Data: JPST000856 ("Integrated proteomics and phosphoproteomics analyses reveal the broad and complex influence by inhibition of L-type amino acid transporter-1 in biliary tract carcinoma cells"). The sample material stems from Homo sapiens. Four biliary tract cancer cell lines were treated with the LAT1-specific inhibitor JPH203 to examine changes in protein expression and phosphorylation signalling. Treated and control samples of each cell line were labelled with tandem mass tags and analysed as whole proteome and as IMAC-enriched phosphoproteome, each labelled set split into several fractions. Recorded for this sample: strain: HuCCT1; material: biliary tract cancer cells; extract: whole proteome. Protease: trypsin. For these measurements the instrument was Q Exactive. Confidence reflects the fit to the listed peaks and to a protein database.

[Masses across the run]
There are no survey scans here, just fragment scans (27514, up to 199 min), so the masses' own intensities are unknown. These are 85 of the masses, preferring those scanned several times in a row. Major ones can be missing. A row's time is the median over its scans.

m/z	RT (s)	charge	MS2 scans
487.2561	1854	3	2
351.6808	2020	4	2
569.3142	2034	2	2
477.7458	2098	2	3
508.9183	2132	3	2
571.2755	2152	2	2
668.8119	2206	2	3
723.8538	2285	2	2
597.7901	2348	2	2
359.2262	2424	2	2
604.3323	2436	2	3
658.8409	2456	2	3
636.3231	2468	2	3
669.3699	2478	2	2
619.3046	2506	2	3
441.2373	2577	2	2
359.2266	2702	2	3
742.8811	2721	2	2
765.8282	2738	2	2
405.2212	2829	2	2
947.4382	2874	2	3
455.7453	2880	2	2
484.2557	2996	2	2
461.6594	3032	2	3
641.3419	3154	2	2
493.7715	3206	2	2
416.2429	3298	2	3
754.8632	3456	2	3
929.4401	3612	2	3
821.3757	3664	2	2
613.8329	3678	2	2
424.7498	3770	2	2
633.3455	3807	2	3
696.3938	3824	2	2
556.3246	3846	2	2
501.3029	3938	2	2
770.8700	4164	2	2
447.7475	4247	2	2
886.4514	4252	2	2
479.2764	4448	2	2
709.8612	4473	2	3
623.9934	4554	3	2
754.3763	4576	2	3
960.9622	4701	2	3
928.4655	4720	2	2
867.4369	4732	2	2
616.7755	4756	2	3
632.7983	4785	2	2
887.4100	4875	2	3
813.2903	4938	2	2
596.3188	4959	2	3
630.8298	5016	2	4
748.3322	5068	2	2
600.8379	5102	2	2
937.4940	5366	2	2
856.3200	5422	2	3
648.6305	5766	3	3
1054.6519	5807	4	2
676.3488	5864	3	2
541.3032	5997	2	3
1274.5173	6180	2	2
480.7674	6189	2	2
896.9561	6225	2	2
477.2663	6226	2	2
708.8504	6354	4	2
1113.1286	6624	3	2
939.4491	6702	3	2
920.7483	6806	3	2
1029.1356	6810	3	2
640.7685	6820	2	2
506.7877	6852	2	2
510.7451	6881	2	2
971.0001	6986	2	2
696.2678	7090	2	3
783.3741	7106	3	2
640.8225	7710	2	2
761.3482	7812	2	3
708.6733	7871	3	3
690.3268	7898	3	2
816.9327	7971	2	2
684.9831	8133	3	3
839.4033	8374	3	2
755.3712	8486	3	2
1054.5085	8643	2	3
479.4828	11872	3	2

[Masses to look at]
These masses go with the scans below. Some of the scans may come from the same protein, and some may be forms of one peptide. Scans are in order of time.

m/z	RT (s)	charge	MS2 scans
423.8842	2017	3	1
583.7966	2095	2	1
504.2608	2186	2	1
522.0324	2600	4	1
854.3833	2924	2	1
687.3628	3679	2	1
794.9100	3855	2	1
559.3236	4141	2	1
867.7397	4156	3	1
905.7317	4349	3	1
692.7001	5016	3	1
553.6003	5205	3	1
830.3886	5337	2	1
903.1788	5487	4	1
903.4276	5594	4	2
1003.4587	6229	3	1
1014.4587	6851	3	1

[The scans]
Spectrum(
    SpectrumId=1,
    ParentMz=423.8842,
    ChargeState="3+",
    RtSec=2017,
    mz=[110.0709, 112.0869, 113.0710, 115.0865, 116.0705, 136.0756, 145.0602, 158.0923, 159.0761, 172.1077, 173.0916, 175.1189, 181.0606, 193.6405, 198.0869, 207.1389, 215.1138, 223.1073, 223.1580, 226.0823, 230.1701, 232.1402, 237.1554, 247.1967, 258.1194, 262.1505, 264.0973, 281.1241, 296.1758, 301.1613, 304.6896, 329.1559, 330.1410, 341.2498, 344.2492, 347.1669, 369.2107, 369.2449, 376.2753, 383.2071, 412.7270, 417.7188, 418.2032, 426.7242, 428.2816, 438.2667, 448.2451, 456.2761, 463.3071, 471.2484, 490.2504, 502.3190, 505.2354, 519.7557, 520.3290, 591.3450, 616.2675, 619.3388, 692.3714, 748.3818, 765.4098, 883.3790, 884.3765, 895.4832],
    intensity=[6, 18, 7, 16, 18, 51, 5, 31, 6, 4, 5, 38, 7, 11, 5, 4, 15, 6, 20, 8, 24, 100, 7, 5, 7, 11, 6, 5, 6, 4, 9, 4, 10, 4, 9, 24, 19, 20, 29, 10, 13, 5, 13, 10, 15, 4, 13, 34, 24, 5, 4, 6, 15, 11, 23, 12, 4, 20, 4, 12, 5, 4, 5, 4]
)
Peak assignments:
112.09	immonium R-NH3
136.08	immonium Y
158.09	y1-NH3+
159.08	internal SA
175.12	y1+
193.64	b1++
215.11	y2-NH3+
230.17	cleaved tag
232.14	y2+
237.16	b2++
329.16	y3-H2O+
330.14	y3-NH3+
347.17	y3+
383.21	b4++
417.72	b5-H2O++
418.20	y4+
426.72	b5++
456.28	b2-NH3+
505.24	y5+
519.76	b7++
616.27	y6-H2O+
619.34	b3-NH3+
748.38	b4-NH3+
765.41	b4+
884.38	y8+
Sequences that fit:
* [+229.1629]-RSYESAN[+0.9840]GR (near certain, 99%)
Source protein: Putative RNA-binding protein Luc7-like 2 (LUC7L2, Q9Y383)

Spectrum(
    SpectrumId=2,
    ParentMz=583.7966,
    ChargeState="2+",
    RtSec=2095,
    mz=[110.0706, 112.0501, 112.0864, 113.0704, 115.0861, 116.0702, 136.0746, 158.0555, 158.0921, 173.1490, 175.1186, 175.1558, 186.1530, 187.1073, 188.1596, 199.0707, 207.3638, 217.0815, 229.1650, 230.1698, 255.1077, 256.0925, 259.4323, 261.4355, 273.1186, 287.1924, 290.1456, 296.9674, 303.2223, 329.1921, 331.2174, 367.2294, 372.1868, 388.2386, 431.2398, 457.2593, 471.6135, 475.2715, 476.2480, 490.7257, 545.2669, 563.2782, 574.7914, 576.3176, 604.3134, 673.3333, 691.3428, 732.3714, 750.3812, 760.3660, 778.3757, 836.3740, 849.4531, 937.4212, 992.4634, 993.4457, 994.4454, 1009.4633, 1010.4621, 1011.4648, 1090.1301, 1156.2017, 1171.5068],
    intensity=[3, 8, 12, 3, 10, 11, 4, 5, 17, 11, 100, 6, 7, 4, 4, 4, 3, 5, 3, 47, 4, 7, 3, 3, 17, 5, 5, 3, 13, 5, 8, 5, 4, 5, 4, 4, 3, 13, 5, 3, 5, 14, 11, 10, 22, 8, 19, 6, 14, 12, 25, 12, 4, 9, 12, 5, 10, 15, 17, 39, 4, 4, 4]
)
Peak assignments:
112.09	immonium R-NH3
158.09	y1-NH3+
175.12	y1+
187.11	internal SV
199.07	internal SE-H2O
217.08	internal SE
230.17	cleaved tag
273.12	y2-NH3+
290.15	y2+
303.22	a1+
331.22	b1+
372.19	y3-NH3+
388.24	b2+
457.26	b3-H2O+
475.27	b3+
476.25	y4+
545.27	y5-H2O+
563.28	y5+
574.79	parent-H2O++
576.32	a4+
604.31	b4+
673.33	b5-H2O+
691.34	b5+
750.38	a6+
760.37	b6-H2O+
778.38	b6+
836.37	y8+
992.46	b8+
Sequences that fit:
* [+229.1629]-TGSESSVDR (near certain, 99%)
Source protein: Coatomer subunit gamma-2 (COPG2, Q9UBF2)

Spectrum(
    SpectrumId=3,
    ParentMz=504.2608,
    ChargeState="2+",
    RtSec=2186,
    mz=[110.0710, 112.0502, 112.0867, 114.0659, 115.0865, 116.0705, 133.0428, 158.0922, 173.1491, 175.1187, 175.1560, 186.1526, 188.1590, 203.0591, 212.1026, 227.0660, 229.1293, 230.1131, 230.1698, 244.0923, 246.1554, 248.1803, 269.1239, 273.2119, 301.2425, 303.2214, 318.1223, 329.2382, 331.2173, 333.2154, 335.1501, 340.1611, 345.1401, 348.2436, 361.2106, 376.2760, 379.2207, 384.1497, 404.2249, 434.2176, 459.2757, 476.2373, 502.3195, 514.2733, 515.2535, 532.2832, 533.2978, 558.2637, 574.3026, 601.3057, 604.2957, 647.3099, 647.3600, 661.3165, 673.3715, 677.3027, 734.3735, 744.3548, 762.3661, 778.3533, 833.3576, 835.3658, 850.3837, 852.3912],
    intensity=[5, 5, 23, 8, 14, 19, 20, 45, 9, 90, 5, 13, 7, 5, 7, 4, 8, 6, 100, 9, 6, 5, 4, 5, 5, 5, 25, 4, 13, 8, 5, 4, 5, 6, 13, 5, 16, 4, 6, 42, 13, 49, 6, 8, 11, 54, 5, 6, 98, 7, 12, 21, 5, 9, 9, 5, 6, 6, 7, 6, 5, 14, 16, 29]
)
Peak assignments:
112.09	immonium R-NH3
133.04	immonium C(cam)
158.09	y1-NH3+
175.12	y1+
230.17	cleaved tag
244.09	internal GAD
303.22	a1+
318.12	y2-NH3+
331.22	b1+
335.15	y2+
434.22	y3+
459.28	b3+
574.30	b4+
673.37	b5+
677.30	y6+
Sequences that fit:
* [+229.1629]-TGADVC[+57.0215]R (very likely, 95%)
Source protein: Condensin-2 complex subunit G2 (NCAPG2, Q86XI2)

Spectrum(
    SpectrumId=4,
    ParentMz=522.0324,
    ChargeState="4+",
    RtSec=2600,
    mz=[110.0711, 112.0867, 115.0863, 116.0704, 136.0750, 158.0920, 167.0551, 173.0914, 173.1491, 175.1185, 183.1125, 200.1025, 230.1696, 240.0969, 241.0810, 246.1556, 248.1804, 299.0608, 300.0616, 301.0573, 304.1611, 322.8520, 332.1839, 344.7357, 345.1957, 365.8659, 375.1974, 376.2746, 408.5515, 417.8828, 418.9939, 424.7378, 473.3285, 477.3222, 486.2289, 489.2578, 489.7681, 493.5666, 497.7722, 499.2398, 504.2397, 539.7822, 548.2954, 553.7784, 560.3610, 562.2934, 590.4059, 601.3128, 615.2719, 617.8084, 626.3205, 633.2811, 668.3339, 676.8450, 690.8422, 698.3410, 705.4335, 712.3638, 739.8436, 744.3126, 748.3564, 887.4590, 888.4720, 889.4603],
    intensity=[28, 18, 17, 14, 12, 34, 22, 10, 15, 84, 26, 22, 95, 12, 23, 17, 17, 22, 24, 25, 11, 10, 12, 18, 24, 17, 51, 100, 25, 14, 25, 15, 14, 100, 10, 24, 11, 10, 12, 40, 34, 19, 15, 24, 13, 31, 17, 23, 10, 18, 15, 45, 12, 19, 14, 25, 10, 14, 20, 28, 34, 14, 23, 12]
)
Peak assignments:
110.07	immonium H
112.09	immonium R-NH3
230.17	cleaved tag
246.16	b4+++
332.18	b6+++
375.20	b7+++
376.27	y1+
417.88	b8+++
424.74	b5-NH3++
477.32	y2+
489.26	b6-NH3++
497.77	b6++
499.24	b10+++
553.78	b7-NH3++
562.29	b7++
590.41	y3+
617.81	b8-NH3++
626.32	b8++
690.84	b9++
705.43	y4+
739.84	b10-NH3++
748.36	b10++
Sequences that fit:
* [+229.1629]-RGHREEEQEDLTK[+229.1629] (near certain, 99%)
Source protein: SWI/SNF complex subunit SMARCC2 (SMARCC2, Q8TAQ2)

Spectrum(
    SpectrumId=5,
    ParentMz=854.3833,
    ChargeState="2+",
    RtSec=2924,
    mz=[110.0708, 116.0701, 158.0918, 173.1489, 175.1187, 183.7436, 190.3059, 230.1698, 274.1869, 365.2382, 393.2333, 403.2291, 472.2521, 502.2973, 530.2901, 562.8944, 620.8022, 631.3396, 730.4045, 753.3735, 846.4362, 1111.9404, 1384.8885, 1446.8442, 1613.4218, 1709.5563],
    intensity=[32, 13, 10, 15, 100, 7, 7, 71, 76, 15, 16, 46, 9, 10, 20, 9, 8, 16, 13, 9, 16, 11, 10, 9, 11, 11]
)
Peak assignments: no assignments
Sequences that fit: not identified

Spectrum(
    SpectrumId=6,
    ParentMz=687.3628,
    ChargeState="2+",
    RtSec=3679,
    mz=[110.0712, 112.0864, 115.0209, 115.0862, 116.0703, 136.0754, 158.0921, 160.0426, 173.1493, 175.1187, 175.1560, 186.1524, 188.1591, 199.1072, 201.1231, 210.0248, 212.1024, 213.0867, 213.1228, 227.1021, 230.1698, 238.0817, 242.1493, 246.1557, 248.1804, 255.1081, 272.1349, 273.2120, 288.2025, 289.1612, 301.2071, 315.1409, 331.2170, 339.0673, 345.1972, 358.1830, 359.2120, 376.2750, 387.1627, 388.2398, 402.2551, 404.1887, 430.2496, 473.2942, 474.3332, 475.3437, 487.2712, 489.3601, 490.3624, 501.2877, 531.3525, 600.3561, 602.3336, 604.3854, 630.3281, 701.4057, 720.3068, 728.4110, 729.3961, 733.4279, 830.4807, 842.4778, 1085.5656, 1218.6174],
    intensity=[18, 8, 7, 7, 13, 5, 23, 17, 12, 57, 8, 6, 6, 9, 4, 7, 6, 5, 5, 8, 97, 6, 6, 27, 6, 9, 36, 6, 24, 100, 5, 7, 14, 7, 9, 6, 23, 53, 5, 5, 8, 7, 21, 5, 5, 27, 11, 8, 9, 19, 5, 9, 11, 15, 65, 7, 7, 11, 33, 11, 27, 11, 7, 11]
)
Peak assignments:
112.09	immonium R-NH3
158.09	y1-NH3+
175.12	y1+
230.17	cleaved tag
242.15	internal LQ
272.13	y2-NH3+
289.16	y2+
331.22	a1+
359.21	b1+
387.16	y3-NH3+
402.26	a2+
404.19	y3+
430.25	b2+
473.29	a3+
501.29	b3+
602.33	a4+
630.33	b4+
701.41	a5+
729.40	b5+
842.48	b6+
1085.57	b8+
Sequences that fit:
* [+229.1629]-EAAEVLQN[+0.9840]NR (near certain, 99%)
Source protein: NEDD8-conjugating enzyme Ubc12 (UBE2M, P61081)

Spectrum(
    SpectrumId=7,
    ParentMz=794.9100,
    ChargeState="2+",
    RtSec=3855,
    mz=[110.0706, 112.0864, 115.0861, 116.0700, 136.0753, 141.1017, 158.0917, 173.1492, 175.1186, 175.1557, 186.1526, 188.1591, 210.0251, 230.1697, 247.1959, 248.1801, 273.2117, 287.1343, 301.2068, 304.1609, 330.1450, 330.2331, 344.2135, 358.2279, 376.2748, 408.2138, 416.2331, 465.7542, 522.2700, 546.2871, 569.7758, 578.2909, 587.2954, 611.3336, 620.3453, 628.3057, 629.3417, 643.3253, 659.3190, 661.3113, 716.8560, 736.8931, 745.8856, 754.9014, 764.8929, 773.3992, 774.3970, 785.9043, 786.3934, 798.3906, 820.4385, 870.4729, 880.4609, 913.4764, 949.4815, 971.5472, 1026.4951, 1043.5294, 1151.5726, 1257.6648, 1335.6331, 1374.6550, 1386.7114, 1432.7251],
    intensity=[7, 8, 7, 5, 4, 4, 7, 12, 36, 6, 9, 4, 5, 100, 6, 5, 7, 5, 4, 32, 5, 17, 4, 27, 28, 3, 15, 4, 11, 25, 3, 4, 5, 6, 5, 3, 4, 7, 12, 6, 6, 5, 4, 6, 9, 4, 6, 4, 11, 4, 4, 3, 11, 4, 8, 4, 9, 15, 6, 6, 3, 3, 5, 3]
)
Peak assignments:
112.09	immonium R-NH3
158.09	y1-NH3+
175.12	y1+
230.17	cleaved tag
273.21	a1+
287.13	y2-NH3+
301.21	b1+
304.16	y2+
408.21	b5++
416.23	b2+
465.75	y7++
522.27	b7++
546.29	y4+
578.29	y9-H2O++
587.30	y9++
643.33	b9++
659.32	b4+
661.31	y5+
774.40	y6+
785.90	parent-H2O++
786.39	parent-NH3++
798.39	b5-NH3+
913.48	y7-NH3+
1026.50	b7-NH3+
1043.53	b7+
Sequences that fit:
* [+229.1629]-ADQDRLDLEER (near certain, 99%)
Source protein: Structural maintenance of chromosomes protein 1A (SMC1A, Q14683)

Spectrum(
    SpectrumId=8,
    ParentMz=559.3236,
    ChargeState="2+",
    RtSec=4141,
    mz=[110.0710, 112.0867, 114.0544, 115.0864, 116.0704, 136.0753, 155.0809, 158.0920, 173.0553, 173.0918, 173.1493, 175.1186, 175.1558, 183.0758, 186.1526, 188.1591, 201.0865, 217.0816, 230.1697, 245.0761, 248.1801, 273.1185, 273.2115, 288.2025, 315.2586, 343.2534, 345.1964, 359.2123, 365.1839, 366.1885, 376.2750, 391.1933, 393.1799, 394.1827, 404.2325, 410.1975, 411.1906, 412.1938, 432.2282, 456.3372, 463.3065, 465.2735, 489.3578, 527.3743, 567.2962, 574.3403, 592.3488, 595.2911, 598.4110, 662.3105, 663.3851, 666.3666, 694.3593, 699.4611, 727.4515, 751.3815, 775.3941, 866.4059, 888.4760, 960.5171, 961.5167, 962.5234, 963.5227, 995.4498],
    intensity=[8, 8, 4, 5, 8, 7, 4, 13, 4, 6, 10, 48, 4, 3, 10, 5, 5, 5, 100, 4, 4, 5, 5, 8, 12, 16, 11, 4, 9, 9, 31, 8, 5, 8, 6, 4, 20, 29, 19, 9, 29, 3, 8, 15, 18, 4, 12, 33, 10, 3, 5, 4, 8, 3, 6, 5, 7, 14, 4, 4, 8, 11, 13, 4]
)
Peak assignments:
112.09	immonium R-NH3
158.09	y1-NH3+
175.12	y1+
230.17	cleaved tag
273.12	y2-NH3+
315.26	a1+
343.25	b1+
391.19	y3+
456.34	b2+
527.37	b3+
598.41	b4+
662.31	y6+
699.46	a5+
727.45	b5+
775.39	y7+
Sequences that fit:
* [+229.1629]-ILAAETDR (near certain, 99%)
Source protein: DNA-directed RNA polymerase I subunit RPA49 (POLR1E, Q9GZS1)

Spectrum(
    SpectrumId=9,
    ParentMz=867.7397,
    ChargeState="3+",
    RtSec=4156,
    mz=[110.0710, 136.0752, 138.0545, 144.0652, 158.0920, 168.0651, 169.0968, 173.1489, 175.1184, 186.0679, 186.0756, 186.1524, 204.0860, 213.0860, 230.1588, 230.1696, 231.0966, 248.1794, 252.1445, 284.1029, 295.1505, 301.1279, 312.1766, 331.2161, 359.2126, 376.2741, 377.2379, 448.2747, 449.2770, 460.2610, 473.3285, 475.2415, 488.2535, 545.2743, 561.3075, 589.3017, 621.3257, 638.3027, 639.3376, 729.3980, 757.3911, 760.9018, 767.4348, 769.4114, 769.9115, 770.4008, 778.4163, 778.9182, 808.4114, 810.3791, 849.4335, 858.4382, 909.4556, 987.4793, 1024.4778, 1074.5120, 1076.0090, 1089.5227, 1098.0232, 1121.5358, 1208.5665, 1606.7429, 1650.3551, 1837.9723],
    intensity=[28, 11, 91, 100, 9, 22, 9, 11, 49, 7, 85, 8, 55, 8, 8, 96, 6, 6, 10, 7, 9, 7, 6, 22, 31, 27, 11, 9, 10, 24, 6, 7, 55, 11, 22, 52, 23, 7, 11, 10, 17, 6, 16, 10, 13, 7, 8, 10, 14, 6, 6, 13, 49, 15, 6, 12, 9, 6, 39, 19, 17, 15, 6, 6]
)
Peak assignments:
110.07	immonium H
136.08	immonium Y
138.05	HexNAc fragment
144.07	HexNAc fragment
158.09	y1-NH3+
168.07	HexNAc-2H2O
169.10	internal PA
175.12	y1+
186.08	HexNAc-H2O
204.09	HexNAc
213.09	internal PD
230.17	cleaved tag
231.10	internal ET
295.15	y2-NH3+
301.13	internal YH
312.18	y2+
331.22	a1+
359.21	b1+
460.26	a2+
475.24	y3+
488.25	b2+
561.31	a3+
589.30	b3+
638.30	y4+
729.40	a5+
757.39	b5+
808.41	y6+
858.44	b6+
909.46	y7+
987.48	b7+
1024.48	y8+
1074.51	b8+
1098.02	Y0++
1121.54	y9+
1208.57	y10+
1606.74	y14+
Sequences that fit:
* [+229.1629]-EETPATESPDTGLYYHR and O-linked sugar of composition HexNAc2 (+406.159 Da), position not fixed by the fragments (very likely, 90%)
Source protein: Nucleobindin-1 (NUCB1, Q02818)

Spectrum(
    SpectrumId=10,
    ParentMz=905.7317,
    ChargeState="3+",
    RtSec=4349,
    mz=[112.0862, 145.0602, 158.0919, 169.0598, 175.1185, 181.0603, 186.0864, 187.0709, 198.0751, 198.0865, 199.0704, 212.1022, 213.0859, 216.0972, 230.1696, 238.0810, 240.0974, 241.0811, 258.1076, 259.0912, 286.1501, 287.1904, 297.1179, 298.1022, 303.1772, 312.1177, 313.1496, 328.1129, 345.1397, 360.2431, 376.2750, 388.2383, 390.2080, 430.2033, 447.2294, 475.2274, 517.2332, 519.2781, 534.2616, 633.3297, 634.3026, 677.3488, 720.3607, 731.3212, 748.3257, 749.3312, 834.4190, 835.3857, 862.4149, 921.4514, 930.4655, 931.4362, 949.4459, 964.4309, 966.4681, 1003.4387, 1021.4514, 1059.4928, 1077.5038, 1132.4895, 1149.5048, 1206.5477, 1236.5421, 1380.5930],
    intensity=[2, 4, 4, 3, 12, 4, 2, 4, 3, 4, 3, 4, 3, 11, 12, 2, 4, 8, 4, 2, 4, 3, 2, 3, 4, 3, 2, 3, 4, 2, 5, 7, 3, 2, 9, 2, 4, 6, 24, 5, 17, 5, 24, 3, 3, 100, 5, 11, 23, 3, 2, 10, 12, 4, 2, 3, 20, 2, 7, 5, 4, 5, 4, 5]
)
Peak assignments:
112.09	immonium R-NH3
145.06	internal GS
158.09	y1-NH3+
169.06	internal EG-H2O
175.12	y1+
186.09	internal QG
187.07	internal EG
198.09	internal SQ-H2O
216.10	internal SQ
230.17	cleaved tag
240.10	internal QE-H2O
241.08	internal EE-H2O
258.11	internal QE
259.09	internal EE
286.15	y2-NH3+
287.19	b1+
303.18	y2+
345.14	internal SQE
360.24	a2+
388.24	b2+
390.21	y3+
430.20	y4-NH3+
447.23	y4+
517.23	y5-NH3+
519.28	b3+
534.26	y5+
633.33	y6+
634.30	b4+
720.36	y7+
731.32	b5-H2O+
749.33	b5+
834.42	a6+
835.39	y8+
862.41	b6+
921.45	a7+
931.44	b7-H2O+
949.45	b7+
964.43	y9+
1003.44	y10-H2O+
1021.45	y10+
1059.49	b8-H2O+
1077.50	b8+
1132.49	y11-NH3+
1149.50	y11+
1206.55	b9+
1236.54	y12+
1380.59	y14+
Sequences that fit:
* [+229.1629]-GTMDDISQEEGSSQGEDSVSGSQR (near certain, 99%)
Source protein: Structural maintenance of chromosomes protein 1A (SMC1A, Q14683)

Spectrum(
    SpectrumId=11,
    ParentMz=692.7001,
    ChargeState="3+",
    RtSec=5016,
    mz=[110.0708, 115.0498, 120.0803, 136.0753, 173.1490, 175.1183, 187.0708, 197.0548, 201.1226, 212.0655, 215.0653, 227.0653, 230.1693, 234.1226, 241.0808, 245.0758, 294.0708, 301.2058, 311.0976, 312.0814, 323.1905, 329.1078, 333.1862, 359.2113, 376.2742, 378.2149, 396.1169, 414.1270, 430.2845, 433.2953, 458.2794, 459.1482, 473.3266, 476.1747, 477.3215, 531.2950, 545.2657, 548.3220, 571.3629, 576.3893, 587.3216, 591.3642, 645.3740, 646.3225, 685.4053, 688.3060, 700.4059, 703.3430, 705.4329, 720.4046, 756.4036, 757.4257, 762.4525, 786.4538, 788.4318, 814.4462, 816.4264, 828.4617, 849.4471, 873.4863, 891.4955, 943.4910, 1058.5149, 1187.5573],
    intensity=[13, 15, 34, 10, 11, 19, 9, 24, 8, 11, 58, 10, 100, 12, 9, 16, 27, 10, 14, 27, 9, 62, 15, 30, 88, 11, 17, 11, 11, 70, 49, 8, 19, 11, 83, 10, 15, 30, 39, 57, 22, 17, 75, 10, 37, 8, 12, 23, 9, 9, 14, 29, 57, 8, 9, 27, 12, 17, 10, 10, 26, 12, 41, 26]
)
Peak assignments:
230.17	cleaved tag
376.27	y1+
430.28	a2+
458.28	b2+
587.32	b3+
591.36	y3+
700.41	b4+
720.40	y4+
757.43	b5+
828.46	b6+
849.45	y5+
Sequences that fit:
* [+229.1629]-VEQ[+0.9840]LGAEGNVEESQK[+229.1629] (near certain, 98%)
Source protein: Putative RNA-binding protein Luc7-like 2 (LUC7L2, Q9Y383)

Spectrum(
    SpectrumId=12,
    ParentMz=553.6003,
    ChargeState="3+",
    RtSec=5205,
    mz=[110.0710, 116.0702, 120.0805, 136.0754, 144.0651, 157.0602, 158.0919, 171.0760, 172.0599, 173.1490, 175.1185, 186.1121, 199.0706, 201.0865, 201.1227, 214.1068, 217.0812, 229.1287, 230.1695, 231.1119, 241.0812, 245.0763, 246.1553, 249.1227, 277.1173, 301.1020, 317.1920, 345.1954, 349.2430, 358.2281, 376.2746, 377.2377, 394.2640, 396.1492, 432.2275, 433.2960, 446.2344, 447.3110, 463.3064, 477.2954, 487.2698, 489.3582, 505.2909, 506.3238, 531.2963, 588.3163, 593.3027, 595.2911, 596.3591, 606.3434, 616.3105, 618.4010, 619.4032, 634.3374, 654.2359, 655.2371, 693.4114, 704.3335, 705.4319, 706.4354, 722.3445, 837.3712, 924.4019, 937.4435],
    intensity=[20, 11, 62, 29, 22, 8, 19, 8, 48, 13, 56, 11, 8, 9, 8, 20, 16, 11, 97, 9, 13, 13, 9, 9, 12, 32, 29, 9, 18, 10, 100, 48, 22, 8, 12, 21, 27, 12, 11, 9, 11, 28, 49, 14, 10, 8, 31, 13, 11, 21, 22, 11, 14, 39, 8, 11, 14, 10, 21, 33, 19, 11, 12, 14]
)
Peak assignments:
120.08	immonium F
158.09	y1-NH3+
175.12	y1+
229.13	y2-NH3+
230.17	cleaved tag
246.16	y2+
317.19	y3+
349.24	a1+
377.24	b1+
446.23	y4+
505.29	b2+
593.30	y5+
606.34	a3+
634.34	b3+
704.33	y6-H2O+
722.34	y6+
837.37	y7+
924.40	y8+
937.44	b6+
Sequences that fit:
* [+229.1629]-FQETSDEFEAAR (near certain, 99%)
Source protein: Structural maintenance of chromosomes protein 1A (SMC1A, Q14683)

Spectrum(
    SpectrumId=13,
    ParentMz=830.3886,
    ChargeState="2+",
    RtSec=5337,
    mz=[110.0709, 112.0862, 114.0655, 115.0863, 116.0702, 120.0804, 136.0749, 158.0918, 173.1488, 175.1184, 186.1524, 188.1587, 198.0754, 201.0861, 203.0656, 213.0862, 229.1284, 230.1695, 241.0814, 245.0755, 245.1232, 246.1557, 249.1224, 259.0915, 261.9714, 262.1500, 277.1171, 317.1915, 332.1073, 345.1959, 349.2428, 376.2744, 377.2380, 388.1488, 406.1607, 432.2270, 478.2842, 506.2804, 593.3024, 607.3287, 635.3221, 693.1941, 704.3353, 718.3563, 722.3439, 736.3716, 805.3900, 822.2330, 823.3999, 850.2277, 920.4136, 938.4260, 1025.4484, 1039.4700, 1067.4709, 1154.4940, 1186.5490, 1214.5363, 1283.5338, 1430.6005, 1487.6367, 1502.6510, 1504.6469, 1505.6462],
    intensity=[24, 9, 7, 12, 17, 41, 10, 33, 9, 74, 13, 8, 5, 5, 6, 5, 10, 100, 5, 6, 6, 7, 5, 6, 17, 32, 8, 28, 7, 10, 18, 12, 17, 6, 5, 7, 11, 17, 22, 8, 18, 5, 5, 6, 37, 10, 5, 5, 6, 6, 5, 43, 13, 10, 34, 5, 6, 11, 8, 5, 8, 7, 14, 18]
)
Relative to scan 12, the neutral mass is about 0.98 Da heavier. Recurring here: that scan's b1+, y1+, y2+, y3+, y5+ and y6+. Shifted by that mass: that scan's b2+ to 506.28, b3+ to 635.32, b6+ to 938.43.
Peak assignments:
112.09	immonium R-NH3
120.08	immonium F
158.09	y1-NH3+
175.12	y1+
201.09	internal EA
203.07	internal SD
229.13	y2-NH3+
230.17	cleaved tag
241.08	internal Q[+0.9840]E-H2O
245.08	internal DE
246.16	y2+
249.12	internal EF-CO
259.09	internal Q[+0.9840]E
277.12	internal EF
317.19	y3+
332.11	internal SDE
349.24	a1+
377.24	b1+
388.15	internal EFE-H2O
406.16	internal EFE
478.28	a2+
506.28	b2+
593.30	y5+
607.33	a3+
635.32	b3+
704.34	y6-H2O+
718.36	b4-H2O+
722.34	y6+
736.37	b4+
805.39	b5-H2O+
823.40	b5+
920.41	b6-H2O+
938.43	b6+
1025.45	y9+
1039.47	a7+
1067.47	b7+
1154.49	y10+
1186.55	a8+
1214.54	b8+
1283.53	y11+
Sequences that fit:
* [+229.1629]-FQ[+0.9840]ETSDEFEAAR (near certain, 99%)
Source protein: Structural maintenance of chromosomes protein 1A (SMC1A, Q14683)

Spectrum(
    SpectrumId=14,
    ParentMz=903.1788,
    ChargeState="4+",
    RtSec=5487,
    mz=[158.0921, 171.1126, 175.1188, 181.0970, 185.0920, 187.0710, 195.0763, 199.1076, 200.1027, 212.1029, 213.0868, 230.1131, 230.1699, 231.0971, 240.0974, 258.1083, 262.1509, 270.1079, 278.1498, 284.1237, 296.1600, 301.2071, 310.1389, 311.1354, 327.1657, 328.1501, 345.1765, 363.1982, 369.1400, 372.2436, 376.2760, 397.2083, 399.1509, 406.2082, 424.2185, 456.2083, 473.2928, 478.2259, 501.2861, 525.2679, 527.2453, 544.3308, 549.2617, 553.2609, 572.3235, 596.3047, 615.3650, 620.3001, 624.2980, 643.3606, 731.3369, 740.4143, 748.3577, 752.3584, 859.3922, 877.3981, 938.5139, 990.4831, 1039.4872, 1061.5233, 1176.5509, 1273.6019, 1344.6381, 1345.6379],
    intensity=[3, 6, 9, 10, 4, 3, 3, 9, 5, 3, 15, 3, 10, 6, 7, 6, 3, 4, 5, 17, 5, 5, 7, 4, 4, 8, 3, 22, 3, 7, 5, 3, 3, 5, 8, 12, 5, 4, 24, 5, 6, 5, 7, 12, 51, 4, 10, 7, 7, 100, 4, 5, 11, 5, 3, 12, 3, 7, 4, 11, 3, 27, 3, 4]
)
Peak assignments:
158.09	y1-NH3+
171.11	internal PT-CO
175.12	y1+
181.10	internal PT-H2O
185.09	internal PD-CO
187.07	internal GE
199.11	internal PT
200.10	internal AQ
212.10	internal TQ-H2O
213.09	internal PD
230.11	internal TQ
230.17	cleaved tag
231.10	internal ET
240.10	internal QE-H2O
258.11	internal QE
262.15	y2+
278.15	internal PPT-H2O
284.12	internal APD
296.16	internal PPT
301.21	b1+
310.14	internal TEP-H2O
327.17	internal PTQ
328.15	internal TEP
363.20	y3+
372.24	b2+
397.21	internal PDAL
424.22	internal PPTQ
456.21	internal PTQE
473.29	a3+
478.23	y4+
501.29	b3+
527.25	internal PTQEA
544.33	a4+
549.26	y5+
553.26	internal PPTQE
572.32	b4+
615.37	a5+
620.30	y6+
624.30	internal PPTQEA
643.36	b5+
731.34	y7-NH3+
740.41	b6+
748.36	y7+
859.39	y8-H2O+
877.40	y8+
938.51	b8+
990.48	y9+
1061.52	y10+
1176.55	y11+
1273.60	y12+
1344.64	y13+
1345.64	y13+ isotope
Sequences that fit:
* [+229.1629]-AAEAAPPTQEAQGETEPTEQAPDALEQAADTSR (near certain, 99%)
Source protein: Cell cycle and apoptosis regulator protein 2 (CCAR2, Q8N163)

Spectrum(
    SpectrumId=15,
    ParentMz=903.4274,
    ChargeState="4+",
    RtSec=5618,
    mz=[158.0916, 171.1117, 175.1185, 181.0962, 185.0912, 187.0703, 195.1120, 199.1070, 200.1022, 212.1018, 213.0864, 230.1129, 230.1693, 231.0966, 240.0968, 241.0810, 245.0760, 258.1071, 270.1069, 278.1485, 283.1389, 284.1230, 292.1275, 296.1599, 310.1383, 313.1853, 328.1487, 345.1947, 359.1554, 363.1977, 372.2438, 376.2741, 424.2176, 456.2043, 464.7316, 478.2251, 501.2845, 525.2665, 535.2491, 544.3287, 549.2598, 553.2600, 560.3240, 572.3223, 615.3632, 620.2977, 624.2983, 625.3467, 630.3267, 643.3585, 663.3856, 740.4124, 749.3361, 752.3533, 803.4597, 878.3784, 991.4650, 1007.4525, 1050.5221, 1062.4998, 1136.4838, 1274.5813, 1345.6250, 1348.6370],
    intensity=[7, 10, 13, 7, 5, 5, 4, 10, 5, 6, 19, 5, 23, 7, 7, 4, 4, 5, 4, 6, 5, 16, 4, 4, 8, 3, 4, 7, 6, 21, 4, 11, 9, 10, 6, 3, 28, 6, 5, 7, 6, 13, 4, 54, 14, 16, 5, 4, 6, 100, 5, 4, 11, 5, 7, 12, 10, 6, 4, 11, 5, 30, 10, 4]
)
Against scan 14, the neutral mass is about 0.99 Da heavier. Shared peaks include scan 14's b4+, b5+, b6+, y1+, y3+, y4+, y5+ and y6+. Moved by the same mass: that scan's y7+ to 749.34, y8+ to 878.38, y9+ to 991.47, y10+ to 1062.50, y12+ to 1274.58.
Peak assignments:
158.09	y1-NH3+
171.11	internal PT-CO
175.12	y1+
181.10	internal PT-H2O
185.09	internal PD-CO
187.07	internal GE
195.11	internal PP
199.11	internal PT
200.10	internal AQ
212.10	internal TQ-H2O
213.09	internal PD
230.11	internal TQ
230.17	cleaved tag
231.10	internal ET
240.10	internal QE-H2O
258.11	internal QE
278.15	internal PPT-H2O
284.12	internal APD
296.16	internal PPT
310.14	internal TEP-H2O
328.15	internal TEP
359.16	internal TQE
363.20	y3+
372.24	b2+
424.22	internal PPTQ
456.20	internal PTQE
478.23	y4+
501.28	b3+
544.33	a4+
549.26	y5+
553.26	internal PPTQE
572.32	b4+
615.36	a5+
620.30	y6+
624.30	internal PPTQEA
625.35	b5-H2O+
643.36	b5+
740.41	b6+
749.34	y7+
878.38	y8+
991.47	y9+
1007.45	y19-NH3++
1062.50	y10+
1274.58	y12+
1345.63	y13+
Sequences that fit:
* [+229.1629]-AAEAAPPTQEAQGETEPTEQAPDALEQ[+0.9840]AADTSR (near certain, 99%)
Source protein: Cell cycle and apoptosis regulator protein 2 (CCAR2, Q8N163)

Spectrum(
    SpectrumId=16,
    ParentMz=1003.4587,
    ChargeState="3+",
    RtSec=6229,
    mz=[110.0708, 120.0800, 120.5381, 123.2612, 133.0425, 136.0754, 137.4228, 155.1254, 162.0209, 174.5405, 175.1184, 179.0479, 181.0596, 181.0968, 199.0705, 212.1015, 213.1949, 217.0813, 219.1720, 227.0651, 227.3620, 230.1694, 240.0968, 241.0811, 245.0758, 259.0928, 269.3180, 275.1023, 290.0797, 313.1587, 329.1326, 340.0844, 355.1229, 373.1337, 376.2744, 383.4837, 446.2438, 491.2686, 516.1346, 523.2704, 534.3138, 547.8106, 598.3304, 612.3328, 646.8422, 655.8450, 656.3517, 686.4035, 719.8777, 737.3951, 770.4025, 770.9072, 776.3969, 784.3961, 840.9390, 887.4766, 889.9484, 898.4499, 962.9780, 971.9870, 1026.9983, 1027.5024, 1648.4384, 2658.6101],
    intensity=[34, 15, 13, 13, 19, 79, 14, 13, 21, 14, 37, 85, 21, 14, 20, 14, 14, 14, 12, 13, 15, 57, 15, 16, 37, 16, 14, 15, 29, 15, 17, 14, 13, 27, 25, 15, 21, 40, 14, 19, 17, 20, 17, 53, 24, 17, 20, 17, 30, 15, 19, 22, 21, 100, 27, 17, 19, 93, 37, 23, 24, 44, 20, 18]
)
Peak assignments:
110.07	immonium H
133.04	immonium C(cam)
136.08	immonium Y
179.05	y1+
199.07	internal ES-H2O
217.08	internal ES
227.07	internal DE-H2O
230.17	cleaved tag
245.08	internal DE
290.08	y2-H2O+
355.12	internal DEQ-H2O
373.13	internal DEQ
446.24	b2+
491.27	b6++
547.81	b7++
612.33	b8++
646.84	b9-H2O++
655.85	b9++
656.35	b9++ isotope
719.88	b10++
784.40	b11++
840.94	b12++
889.95	b13-NH3++
898.45	b13++
962.98	b14++
1027.00	b15++
1027.50	b15++ isotope
Sequences that fit:
* [+229.1629]-TDRLEHLESQELDEQIYQEDEC[+57.0215] (near certain, 99%)
Source protein: Transcription factor ETV6 (ETV6, P41212)

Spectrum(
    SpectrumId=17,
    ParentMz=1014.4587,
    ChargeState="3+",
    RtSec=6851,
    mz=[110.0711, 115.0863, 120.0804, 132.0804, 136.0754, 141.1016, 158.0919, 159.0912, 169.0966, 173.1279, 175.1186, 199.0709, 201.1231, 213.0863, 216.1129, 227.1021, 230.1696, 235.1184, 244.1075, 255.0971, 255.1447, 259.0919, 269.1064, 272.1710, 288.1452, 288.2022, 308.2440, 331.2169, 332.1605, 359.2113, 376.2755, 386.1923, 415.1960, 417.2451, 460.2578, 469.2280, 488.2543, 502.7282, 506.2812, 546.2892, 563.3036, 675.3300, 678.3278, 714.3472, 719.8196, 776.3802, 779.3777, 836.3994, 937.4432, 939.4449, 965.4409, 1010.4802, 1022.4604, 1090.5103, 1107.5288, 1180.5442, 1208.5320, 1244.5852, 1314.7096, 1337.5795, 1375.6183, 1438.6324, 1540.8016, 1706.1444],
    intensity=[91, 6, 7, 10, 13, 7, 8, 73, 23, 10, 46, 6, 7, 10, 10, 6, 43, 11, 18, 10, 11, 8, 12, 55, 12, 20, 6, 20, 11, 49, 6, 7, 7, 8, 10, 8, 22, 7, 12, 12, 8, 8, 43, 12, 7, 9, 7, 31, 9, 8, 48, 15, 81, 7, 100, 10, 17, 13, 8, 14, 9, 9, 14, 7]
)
Peak assignments:
110.07	immonium H
120.08	immonium F
136.08	immonium Y
141.10	internal PA-CO
158.09	y1-NH3+
159.09	immonium W
169.10	internal PA
173.13	internal TV-CO
175.12	y1+
201.12	internal TV
216.11	internal GW-CO
230.17	cleaved tag
235.12	internal HP
244.11	internal GW
259.09	internal EE
269.11	internal MH
288.20	y2+
331.22	a1+
332.16	internal PAY
359.21	b1+
417.25	y3+
506.28	b2+
546.29	y4+
563.30	b3+
675.33	y5+
678.33	b4+
776.38	y6+
779.38	b5+
836.40	b6+
937.44	a7+
939.44	y7+
965.44	b7+
1010.48	y8+
1022.46	b8+
1090.51	y9-NH3+
1107.53	y9+
1180.54	a9+
1208.53	b9+
1244.59	y10+
1337.58	b10+
1375.62	y11+
1438.63	b11+
Sequences that fit:
* [+229.1629]-EFGDTGEGWETVEMHPAYTEEELR (near certain, 99%)
Source protein: Nucleobindin-1 (NUCB1, Q02818)

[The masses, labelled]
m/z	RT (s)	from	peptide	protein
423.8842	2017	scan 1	[+229.1629]-RSYESAN[+0.9840]GR	LUC7L2
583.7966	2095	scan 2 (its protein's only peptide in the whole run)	[+229.1629]-TGSESSVDR	COPG2 (rests on one peptide)
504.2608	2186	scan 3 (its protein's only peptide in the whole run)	[+229.1629]-TGADVC[+57.0215]R	NCAPG2 (rests on one peptide)
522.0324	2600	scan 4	[+229.1629]-RGHREEEQEDLTK[+229.1629]	SMARCC2
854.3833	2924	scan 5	unknown	-
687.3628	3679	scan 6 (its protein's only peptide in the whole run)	[+229.1629]-EAAEVLQN[+0.9840]NR	UBE2M (rests on one peptide)
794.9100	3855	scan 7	[+229.1629]-ADQDRLDLEER	SMC1A
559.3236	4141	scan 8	[+229.1629]-ILAAETDR	POLR1E
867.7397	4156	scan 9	[+229.1629]-EETPATESPDTGLYYHR with O-linked sugar of composition HexNAc2 (+406.159 Da) (unlocalised)	NUCB1
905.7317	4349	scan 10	[+229.1629]-GTMDDISQEEGSSQGEDSVSGSQR	SMC1A
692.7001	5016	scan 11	[+229.1629]-VEQ[+0.9840]LGAEGNVEESQK[+229.1629]	LUC7L2
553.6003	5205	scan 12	[+229.1629]-FQETSDEFEAAR	SMC1A
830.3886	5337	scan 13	[+229.1629]-FQ[+0.9840]ETSDEFEAAR	SMC1A
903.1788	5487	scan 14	[+229.1629]-AAEAAPPTQEAQGETEPTEQAPDALEQAADTSR	CCAR2
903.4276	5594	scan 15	[+229.1629]-AAEAAPPTQEAQGETEPTEQAPDALEQ[+0.9840]AADTSR	CCAR2
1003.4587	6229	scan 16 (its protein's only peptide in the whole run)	[+229.1629]-TDRLEHLESQELDEQIYQEDEC[+57.0215]	ETV6 (rests on one peptide)
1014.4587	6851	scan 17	[+229.1629]-EFGDTGEGWETVEMHPAYTEEELR	NUCB1

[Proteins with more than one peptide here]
- Scans 1 and 11: 2 peptides of Putative RNA-binding protein Luc7-like 2 (LUC7L2, Q9Y383). These scans cover residues 140-154 and 369-377 of its 392 residues.
- Scans 7, 10, 12 and 13: 3 peptides of Structural maintenance of chromosomes protein 1A (SMC1A, Q14683). These scans cover residues 402-412, 945-968 and 1038-1049 of its 1233 residues.
- Scans 9 and 17: 2 peptides of Nucleobindin-1 (NUCB1, Q02818). These scans cover residues 37-53 and 325-348 of its 461 residues.